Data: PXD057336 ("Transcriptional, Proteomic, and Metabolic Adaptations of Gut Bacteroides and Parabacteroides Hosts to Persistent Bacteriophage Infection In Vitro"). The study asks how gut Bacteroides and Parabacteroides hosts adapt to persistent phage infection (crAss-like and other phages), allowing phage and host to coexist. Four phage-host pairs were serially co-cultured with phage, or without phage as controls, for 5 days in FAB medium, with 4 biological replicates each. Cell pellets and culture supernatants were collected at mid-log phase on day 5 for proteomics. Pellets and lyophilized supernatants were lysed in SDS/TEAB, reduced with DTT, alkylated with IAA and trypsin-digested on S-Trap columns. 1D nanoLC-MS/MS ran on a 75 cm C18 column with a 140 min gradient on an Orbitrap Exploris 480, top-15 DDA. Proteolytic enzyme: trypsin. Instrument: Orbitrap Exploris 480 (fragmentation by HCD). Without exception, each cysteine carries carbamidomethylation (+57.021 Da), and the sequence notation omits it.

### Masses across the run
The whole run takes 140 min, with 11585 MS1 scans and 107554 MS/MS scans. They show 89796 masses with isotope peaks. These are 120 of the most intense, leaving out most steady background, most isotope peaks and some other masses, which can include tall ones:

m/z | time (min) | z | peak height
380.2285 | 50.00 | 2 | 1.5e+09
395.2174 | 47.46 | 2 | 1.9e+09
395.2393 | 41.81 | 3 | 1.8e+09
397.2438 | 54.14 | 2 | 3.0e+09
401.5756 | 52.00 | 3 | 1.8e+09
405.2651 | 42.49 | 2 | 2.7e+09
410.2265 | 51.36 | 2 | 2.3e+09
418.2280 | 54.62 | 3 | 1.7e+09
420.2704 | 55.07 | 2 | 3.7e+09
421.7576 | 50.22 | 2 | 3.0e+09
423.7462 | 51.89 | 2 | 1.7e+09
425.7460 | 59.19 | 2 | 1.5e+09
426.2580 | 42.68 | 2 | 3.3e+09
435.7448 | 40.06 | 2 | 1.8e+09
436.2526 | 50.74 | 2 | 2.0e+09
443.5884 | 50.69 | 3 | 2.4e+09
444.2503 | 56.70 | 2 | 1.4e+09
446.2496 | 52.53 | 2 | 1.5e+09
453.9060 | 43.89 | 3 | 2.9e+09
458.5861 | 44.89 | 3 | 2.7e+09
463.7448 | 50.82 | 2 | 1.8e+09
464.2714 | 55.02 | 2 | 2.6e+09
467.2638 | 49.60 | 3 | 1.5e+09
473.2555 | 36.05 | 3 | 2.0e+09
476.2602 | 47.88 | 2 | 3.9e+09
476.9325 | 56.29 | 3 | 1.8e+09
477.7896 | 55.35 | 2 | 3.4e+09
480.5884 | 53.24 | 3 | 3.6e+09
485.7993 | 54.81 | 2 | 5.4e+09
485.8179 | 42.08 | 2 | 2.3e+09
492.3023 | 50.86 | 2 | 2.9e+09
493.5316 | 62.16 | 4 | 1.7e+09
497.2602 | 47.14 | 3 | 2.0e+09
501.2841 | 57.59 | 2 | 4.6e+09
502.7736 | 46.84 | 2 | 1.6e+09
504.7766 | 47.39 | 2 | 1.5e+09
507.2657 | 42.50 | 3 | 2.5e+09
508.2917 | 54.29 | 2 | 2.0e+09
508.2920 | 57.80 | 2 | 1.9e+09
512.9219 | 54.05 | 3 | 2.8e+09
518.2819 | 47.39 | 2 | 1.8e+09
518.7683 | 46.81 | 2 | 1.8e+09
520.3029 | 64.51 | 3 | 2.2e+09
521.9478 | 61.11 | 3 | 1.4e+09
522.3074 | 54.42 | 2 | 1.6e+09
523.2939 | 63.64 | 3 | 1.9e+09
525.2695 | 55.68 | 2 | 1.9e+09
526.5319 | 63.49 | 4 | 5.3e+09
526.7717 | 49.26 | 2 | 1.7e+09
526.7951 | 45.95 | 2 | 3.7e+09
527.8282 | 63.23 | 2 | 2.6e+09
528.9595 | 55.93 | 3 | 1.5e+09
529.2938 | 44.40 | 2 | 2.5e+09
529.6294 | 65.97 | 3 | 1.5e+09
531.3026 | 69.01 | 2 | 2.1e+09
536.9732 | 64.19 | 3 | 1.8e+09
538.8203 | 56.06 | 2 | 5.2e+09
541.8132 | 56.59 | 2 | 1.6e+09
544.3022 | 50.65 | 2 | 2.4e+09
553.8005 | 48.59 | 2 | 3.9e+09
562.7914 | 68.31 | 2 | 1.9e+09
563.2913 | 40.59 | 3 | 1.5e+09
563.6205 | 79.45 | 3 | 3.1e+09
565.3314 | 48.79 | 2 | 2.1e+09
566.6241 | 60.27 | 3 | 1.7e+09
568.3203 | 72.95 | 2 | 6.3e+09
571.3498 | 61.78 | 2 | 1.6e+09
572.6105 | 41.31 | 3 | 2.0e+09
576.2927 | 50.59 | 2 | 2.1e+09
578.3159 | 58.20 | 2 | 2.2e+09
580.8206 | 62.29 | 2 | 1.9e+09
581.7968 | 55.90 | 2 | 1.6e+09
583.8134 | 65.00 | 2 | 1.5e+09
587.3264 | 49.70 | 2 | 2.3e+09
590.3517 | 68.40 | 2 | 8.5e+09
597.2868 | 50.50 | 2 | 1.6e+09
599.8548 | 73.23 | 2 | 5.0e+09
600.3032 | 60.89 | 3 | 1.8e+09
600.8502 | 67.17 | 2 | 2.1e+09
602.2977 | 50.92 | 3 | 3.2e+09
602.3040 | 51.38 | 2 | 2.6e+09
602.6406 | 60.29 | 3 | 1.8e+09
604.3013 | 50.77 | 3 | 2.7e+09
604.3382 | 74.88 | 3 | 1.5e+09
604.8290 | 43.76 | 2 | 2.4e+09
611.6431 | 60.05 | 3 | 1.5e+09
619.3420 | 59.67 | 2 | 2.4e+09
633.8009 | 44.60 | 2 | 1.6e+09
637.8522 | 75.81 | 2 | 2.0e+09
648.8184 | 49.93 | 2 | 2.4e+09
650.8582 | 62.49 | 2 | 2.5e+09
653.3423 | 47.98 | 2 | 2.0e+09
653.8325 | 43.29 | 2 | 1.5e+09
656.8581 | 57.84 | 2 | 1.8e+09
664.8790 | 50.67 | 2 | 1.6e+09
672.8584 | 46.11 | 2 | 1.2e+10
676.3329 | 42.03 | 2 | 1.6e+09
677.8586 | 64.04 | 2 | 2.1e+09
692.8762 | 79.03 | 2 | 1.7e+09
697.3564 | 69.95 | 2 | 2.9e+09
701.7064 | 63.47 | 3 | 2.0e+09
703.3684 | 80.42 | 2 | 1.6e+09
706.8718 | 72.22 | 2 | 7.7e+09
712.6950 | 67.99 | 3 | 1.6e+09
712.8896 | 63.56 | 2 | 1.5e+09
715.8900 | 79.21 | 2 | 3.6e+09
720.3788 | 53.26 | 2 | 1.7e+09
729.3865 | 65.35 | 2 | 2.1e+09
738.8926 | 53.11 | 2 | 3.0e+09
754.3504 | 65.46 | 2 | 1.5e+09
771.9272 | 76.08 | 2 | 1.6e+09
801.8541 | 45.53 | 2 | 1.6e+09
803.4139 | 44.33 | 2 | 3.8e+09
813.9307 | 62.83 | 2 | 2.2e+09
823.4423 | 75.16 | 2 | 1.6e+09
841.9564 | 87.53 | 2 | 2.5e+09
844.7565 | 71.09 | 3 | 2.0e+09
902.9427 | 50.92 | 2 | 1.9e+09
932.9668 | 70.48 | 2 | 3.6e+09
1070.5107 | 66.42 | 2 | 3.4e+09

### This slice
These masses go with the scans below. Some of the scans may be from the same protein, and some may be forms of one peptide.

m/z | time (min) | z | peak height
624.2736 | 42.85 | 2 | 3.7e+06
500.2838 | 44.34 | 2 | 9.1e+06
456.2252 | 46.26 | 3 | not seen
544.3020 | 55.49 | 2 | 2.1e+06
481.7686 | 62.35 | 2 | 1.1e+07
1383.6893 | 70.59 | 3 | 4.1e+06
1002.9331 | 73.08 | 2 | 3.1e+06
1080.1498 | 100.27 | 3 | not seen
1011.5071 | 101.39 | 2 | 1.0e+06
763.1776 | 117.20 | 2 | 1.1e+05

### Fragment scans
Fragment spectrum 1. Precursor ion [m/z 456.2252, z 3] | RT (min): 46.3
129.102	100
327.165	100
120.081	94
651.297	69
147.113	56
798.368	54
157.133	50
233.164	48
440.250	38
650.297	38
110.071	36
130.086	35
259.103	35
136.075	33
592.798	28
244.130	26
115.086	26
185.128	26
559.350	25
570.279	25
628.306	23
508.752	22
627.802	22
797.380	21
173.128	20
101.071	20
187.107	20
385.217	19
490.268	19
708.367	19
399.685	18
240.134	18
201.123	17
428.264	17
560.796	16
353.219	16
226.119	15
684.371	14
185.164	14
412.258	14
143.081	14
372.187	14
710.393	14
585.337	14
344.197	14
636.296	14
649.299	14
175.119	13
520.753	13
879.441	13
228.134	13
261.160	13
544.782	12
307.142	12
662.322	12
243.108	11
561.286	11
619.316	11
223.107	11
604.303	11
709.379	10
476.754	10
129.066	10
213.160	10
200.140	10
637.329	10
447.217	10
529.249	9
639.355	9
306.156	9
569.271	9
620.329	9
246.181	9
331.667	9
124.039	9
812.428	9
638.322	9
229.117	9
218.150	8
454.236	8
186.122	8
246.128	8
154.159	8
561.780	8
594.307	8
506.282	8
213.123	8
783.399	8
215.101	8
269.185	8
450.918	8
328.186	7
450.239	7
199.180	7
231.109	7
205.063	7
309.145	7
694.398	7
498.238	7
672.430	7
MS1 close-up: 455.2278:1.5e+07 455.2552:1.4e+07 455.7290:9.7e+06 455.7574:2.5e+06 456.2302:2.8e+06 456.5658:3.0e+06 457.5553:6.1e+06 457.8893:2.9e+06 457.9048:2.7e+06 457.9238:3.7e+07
Matched peaks: none made
ID: none found

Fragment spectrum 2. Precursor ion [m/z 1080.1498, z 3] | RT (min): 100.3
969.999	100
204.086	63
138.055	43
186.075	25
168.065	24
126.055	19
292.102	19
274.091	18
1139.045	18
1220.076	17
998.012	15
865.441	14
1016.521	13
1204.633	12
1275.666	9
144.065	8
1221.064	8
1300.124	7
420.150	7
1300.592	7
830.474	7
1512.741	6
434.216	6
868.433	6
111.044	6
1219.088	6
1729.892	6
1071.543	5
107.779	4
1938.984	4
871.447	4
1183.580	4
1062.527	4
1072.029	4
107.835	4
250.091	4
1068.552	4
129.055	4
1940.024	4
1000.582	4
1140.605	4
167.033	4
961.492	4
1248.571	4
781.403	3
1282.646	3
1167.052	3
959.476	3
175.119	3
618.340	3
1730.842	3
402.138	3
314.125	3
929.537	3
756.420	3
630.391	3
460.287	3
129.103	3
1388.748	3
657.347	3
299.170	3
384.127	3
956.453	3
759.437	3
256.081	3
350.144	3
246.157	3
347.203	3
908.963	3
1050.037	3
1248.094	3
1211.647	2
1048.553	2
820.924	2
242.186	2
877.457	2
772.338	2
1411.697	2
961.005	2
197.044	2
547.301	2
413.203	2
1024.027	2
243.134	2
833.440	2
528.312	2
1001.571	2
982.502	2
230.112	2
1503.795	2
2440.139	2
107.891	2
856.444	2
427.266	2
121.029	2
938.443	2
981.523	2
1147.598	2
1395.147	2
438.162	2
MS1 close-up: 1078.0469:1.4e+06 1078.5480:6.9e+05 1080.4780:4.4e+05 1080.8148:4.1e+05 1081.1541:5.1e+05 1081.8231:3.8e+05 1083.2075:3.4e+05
Matched peaks: none made
ID: none found

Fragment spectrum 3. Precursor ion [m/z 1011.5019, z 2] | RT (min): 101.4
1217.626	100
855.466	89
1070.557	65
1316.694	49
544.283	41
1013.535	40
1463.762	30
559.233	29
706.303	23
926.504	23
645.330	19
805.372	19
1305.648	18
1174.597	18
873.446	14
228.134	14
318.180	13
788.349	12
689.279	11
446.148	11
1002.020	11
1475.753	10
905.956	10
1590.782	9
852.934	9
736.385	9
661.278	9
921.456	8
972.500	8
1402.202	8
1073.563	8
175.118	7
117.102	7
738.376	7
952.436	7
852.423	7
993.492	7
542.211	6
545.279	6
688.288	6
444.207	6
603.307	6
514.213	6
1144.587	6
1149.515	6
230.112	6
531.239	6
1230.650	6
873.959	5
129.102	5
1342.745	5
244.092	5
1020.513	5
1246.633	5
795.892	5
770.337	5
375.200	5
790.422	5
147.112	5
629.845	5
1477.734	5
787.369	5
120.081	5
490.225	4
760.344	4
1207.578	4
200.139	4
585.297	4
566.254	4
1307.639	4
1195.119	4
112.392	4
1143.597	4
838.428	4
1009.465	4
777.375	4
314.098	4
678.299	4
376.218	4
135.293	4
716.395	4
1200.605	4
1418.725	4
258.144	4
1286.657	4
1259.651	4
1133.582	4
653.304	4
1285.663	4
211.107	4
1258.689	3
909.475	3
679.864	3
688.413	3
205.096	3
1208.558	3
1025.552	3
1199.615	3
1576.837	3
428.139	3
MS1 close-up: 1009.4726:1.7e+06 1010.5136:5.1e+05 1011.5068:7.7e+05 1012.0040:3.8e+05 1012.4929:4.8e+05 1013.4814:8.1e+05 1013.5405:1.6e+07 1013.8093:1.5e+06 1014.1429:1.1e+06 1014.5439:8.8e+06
Matched peaks: {"y12": 1217.626, "y8": 855.466, "y11": 1070.557, "y13": 1316.694, "y5": 544.283, "y10": 1013.535, "y14": 1463.762, "b5": 559.233, "b6": 706.303, "y9": 926.504, "y6": 645.330, "b7": 805.372, "internal NL": 228.134, "b7-NH3": 788.349, "b6-NH3": 689.279, "b4": 446.148, "y1": 175.118, "b8": 952.436, "b5-NH3": 542.211, "b6-H2O": 688.288, "internal SENL": 444.207, "b11-H2O": 1149.515, "a5": 531.239, "internal EN": 244.092, "internal NLF": 375.200, "b7-H2O": 787.369, "F immonium": 120.081, "internal NL-CO": 200.139, "b9": 1009.465, "a7": 777.375, "b3-H2O": 314.098, "y12-NH3": 1200.605, "y9-NH3": 909.475, "internal FG": 205.096, "y12-H2O": 1199.615, "y15": 1576.837, "b4-H2O": 428.139}
ID: DSENLFVFGSAPITPSANR
Confidence in the match: 0.99
From: RagB/SusD family nutrient uptake outer membrane protein (DWX27_06680, A0AAQ0LQL4, Bacteroides intestinalis)

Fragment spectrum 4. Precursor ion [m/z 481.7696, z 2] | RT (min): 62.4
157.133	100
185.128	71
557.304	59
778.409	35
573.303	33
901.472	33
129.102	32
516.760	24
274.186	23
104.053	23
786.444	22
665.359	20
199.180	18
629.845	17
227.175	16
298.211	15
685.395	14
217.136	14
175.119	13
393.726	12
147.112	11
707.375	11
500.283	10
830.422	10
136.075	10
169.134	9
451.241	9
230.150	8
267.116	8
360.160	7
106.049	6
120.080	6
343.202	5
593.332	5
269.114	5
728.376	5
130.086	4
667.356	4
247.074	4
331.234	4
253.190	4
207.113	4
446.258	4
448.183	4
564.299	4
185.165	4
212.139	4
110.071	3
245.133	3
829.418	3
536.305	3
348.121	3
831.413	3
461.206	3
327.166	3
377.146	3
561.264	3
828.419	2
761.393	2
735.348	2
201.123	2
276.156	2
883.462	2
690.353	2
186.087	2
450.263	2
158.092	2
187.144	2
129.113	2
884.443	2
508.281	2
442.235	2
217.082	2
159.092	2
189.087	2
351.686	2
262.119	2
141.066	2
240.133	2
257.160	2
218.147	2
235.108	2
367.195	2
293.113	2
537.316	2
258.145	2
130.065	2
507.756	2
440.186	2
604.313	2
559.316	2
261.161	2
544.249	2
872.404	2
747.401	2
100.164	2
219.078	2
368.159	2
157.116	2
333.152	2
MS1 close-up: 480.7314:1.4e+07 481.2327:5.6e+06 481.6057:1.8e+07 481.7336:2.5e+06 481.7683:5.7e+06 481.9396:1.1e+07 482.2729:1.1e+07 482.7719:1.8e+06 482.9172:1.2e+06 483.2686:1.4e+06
Matched peaks: {"a2": 157.133, "b2": 185.128, "y7": 778.409, "y1-H2O": 129.102, "y1": 147.112, "y6": 707.375, "F immonium": 120.080, "y5": 593.332, "b7-NH3": 728.376, "y1-NH3": 130.086, "y3": 331.234, "y4": 446.258, "internal ANFD": 448.183, "internal NFD": 377.146, "y7-NH3": 761.393, "y2-NH3": 201.123, "y6-NH3": 690.353, "y2": 218.147}
ID: ALANFDLAK
Confidence in the match: 0.99
From: RagB/SusD family nutrient uptake outer membrane protein (DWX27_06680, A0AAQ0LQL4, Bacteroides intestinalis)
Probably co-isolated: IAILMDTKGPEVR, 3+, precursor 481.60. Ions: y1 175.119, y2 274.186, b3 298.211, y4 500.283, y5 557.304, y6 685.395, y7 786.444, y8 901.472

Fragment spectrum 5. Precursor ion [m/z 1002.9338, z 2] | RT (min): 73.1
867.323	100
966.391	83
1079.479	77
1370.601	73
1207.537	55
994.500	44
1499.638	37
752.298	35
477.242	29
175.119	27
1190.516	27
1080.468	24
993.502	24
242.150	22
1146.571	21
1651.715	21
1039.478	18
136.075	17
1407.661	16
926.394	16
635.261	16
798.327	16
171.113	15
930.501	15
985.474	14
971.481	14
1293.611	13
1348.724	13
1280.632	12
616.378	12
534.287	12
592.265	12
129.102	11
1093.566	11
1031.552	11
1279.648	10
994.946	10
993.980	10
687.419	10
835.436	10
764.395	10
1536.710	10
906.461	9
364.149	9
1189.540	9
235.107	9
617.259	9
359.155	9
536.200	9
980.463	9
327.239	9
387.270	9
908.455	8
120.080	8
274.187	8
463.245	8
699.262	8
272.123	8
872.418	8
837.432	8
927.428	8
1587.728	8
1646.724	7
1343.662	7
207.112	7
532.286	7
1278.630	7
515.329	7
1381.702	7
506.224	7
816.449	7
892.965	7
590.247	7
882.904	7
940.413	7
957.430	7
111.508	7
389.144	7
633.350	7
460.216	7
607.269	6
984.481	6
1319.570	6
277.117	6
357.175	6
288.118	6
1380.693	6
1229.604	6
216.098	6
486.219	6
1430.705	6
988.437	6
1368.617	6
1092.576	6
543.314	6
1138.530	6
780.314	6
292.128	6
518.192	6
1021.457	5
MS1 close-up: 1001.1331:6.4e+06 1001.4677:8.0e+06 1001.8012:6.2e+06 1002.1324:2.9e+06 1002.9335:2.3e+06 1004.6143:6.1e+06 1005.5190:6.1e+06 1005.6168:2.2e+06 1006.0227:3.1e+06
Matched peaks: {"y8": 867.323, "y9": 966.391, "y10": 1079.479, "y12": 1370.601, "y11": 1207.537, "y13": 1499.638, "y7": 752.298, "y5": 477.242, "y1": 175.119, "y11-NH3": 1190.516, "internal QL": 242.150, "b9": 1039.478, "Y immonium": 136.075, "b8": 926.394, "b6": 635.261, "b7": 798.327, "y6": 592.265, "a2": 129.102, "internal SFE": 364.149, "y11-H2O": 1189.540, "internal SF": 235.107, "b6-H2O": 617.259, "b4": 359.155, "F immonium": 120.080, "b3": 272.123, "y14": 1646.724, "internal SF-CO": 207.112, "b5": 506.224, "y5-NH3": 460.216, "a6": 607.269, "internal FE": 277.117, "b10": 1138.530, "b7-H2O": 780.314, "internal YQ": 292.128, "b9-H2O": 1021.457}
ID: VGDSFEYQLVDCDGGSTR
Confidence in the match: 0.99
From: RagB/SusD family nutrient uptake outer membrane protein (DWX27_06680, A0AAQ0LQL4, Bacteroides intestinalis)

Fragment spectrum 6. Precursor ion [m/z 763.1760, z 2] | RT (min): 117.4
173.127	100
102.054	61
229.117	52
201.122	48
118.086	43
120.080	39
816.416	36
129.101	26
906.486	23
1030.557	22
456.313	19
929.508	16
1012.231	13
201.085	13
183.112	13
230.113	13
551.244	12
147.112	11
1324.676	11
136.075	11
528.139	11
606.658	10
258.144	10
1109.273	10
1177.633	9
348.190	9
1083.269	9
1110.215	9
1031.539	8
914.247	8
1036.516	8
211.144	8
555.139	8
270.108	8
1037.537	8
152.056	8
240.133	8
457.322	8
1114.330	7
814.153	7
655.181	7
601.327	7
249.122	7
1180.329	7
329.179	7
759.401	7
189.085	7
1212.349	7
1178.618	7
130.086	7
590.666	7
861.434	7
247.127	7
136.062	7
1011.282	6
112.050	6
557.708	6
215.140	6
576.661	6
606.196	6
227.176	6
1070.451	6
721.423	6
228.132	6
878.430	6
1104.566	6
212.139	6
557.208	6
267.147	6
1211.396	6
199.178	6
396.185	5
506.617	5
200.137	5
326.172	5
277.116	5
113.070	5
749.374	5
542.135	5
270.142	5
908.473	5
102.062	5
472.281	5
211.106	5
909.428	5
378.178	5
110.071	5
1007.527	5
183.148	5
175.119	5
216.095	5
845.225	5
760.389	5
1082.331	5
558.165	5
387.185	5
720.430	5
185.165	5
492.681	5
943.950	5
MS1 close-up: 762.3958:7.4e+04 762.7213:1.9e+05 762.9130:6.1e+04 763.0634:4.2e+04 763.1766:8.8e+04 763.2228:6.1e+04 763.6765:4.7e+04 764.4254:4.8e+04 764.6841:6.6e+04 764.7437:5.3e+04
Matched peaks: none made
ID: not identified

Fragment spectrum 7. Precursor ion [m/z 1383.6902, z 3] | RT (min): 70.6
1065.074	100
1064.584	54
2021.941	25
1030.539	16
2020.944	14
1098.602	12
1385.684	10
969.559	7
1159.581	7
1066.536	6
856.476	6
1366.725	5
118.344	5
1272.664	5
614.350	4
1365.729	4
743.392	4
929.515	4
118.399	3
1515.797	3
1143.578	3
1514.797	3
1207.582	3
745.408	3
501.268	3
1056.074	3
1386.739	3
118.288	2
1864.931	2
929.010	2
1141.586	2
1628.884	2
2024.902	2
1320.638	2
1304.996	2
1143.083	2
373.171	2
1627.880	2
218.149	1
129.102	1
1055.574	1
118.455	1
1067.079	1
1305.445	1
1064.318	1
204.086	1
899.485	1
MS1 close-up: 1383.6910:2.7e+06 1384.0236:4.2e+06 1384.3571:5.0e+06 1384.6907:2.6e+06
Matched peaks: none made
ID: unidentified

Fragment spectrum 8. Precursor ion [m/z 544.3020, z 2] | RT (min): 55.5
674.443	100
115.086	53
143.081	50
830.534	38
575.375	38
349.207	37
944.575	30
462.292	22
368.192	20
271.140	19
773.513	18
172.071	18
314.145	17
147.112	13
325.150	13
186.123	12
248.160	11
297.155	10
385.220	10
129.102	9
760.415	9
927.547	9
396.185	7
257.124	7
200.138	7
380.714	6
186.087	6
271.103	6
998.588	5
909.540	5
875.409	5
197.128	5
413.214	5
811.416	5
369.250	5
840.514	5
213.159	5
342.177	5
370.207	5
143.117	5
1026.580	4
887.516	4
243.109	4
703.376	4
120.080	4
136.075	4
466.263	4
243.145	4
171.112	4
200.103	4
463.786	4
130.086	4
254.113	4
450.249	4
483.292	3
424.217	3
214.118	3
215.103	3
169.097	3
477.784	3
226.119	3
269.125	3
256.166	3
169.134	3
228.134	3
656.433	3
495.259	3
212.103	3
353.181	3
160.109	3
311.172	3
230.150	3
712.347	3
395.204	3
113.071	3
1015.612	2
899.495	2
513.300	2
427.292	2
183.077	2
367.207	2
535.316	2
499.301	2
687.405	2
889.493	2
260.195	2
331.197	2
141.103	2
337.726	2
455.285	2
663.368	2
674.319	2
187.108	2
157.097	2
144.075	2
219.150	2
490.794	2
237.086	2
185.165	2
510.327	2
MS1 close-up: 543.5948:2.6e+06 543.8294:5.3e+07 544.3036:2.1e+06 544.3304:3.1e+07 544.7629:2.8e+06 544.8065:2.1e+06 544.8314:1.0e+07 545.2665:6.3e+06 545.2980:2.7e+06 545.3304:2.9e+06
Matched peaks: {"y1": 147.112, "y2": 248.160, "y1-H2O": 129.102, "y8": 760.415, "y8++": 380.714, "y1-NH3": 130.086, "b2": 215.103, "y2-H2O": 230.150, "y7": 663.368, "a2": 187.108}
ID: VDLPAVSASTK
Confidence in the match: 0.90
From: RagB/SusD family nutrient uptake outer membrane protein (DWX27_06680, A0AAQ0LQL4, Bacteroides intestinalis)

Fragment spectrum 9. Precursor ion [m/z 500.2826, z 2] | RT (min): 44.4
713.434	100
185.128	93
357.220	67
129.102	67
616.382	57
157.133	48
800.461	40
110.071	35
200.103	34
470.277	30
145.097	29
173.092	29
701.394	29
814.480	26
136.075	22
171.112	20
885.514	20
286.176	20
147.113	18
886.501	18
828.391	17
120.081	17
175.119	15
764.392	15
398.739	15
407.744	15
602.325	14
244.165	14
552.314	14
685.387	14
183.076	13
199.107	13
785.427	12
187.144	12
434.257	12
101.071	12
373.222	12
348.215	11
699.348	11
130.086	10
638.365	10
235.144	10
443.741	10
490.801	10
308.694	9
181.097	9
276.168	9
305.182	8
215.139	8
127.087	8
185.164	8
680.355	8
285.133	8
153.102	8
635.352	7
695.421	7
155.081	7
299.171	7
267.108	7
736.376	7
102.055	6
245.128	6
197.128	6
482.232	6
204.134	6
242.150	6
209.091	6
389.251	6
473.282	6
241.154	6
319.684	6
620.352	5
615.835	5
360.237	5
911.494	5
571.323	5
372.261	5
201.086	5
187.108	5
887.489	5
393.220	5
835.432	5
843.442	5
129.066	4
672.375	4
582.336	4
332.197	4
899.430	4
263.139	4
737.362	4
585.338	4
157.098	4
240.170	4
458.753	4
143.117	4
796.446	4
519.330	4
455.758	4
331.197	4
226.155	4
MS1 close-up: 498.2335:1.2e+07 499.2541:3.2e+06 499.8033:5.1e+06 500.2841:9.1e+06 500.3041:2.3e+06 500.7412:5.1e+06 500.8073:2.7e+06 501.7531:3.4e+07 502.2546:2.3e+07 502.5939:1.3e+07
Matched peaks: {"y1-H2O": 129.102, "H immonium": 110.071, "y1": 147.113, "F immonium": 120.081, "y7": 785.427, "a2": 187.144, "y1-NH3": 130.086, "y6": 638.365, "y8++": 443.741, "y3": 305.182, "b2": 215.139, "b2-H2O": 197.128, "y2": 204.134, "y5-H2O++": 242.150, "y6++": 319.684, "y6-H2O": 620.352, "y2-NH3": 187.108, "y7++": 393.220}
ID: LTFHPVTGK
Confidence in the match: 0.80
Probably co-isolated: IATPPFKPK, 2+, precursor 499.80. Ions: b2 185.128, y2 244.165, b3 286.176, y3 372.261, y4 519.330, y5 616.382, y6 713.434, y7 814.480, y8 885.514

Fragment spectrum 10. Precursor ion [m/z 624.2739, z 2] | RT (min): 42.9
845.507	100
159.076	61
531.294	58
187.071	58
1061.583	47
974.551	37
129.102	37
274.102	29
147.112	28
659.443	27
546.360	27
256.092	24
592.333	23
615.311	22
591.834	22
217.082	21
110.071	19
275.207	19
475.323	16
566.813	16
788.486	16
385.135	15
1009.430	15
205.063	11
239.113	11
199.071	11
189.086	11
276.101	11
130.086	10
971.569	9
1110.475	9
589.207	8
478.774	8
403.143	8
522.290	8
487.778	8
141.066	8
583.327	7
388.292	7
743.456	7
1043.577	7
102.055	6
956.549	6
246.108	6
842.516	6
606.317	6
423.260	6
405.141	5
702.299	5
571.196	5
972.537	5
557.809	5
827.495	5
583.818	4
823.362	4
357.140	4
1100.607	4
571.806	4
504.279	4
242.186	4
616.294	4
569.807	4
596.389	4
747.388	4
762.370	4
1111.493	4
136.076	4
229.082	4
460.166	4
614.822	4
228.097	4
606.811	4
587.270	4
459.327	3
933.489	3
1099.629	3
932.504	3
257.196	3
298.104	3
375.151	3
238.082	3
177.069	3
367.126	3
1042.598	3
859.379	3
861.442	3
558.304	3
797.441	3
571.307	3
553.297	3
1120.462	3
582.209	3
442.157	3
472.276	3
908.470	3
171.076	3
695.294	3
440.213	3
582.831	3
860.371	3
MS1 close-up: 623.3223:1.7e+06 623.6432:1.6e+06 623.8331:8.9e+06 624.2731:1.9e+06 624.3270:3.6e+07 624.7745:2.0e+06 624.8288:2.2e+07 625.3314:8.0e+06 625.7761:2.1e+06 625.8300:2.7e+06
Matched peaks: {"H immonium": 110.071, "y7": 1009.430, "b2": 239.113, "y8": 1110.475, "y4": 582.209, "y5": 695.294}
ID: HTWQLSCCR
Confidence in the match: 0.90
From: RagB/SusD family nutrient uptake outer membrane protein (DWX27_06680, A0AAQ0LQL4, Bacteroides intestinalis)
Probably co-isolated: DASEGEIASLKK, 2+, precursor 624.33. Ions: y1 147.112, b2 187.071, b3 274.102, y2 275.207, y3 388.292, b4 403.143, b5 460.166, y4 475.323, y5 546.360, b6 589.207, y6 659.443, y7 788.486, y8 845.507, y9 974.551, y10 1061.583

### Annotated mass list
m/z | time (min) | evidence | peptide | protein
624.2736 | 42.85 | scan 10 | HTWQLSCCR | RagB/SusD family nutrient uptake outer membrane protein (A0AAQ0LQL4)
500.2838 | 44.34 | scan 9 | LTFHPVTGK (uncertain) | -
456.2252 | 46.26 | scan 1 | not assigned | -
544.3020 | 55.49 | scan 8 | VDLPAVSASTK | RagB/SusD family nutrient uptake outer membrane protein (A0AAQ0LQL4)
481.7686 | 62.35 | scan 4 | ALANFDLAK | RagB/SusD family nutrient uptake outer membrane protein (A0AAQ0LQL4)
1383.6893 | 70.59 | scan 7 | not assigned | -
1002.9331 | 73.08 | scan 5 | VGDSFEYQLVDCDGGSTR | RagB/SusD family nutrient uptake outer membrane protein (A0AAQ0LQL4)
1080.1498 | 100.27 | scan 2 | not assigned | -
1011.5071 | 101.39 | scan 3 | DSENLFVFGSAPITPSANR | RagB/SusD family nutrient uptake outer membrane protein (A0AAQ0LQL4)
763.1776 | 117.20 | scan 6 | not assigned | -

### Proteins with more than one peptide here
- Scans 3, 4, 5, 8 and 10: 5 peptides of RagB/SusD family nutrient uptake outer membrane protein (DWX27_06680, A0AAQ0LQL4, Bacteroides intestinalis). These scans cover residues 79-97, 105-113, 142-150, 442-452 and 500-517 of its 546 residues.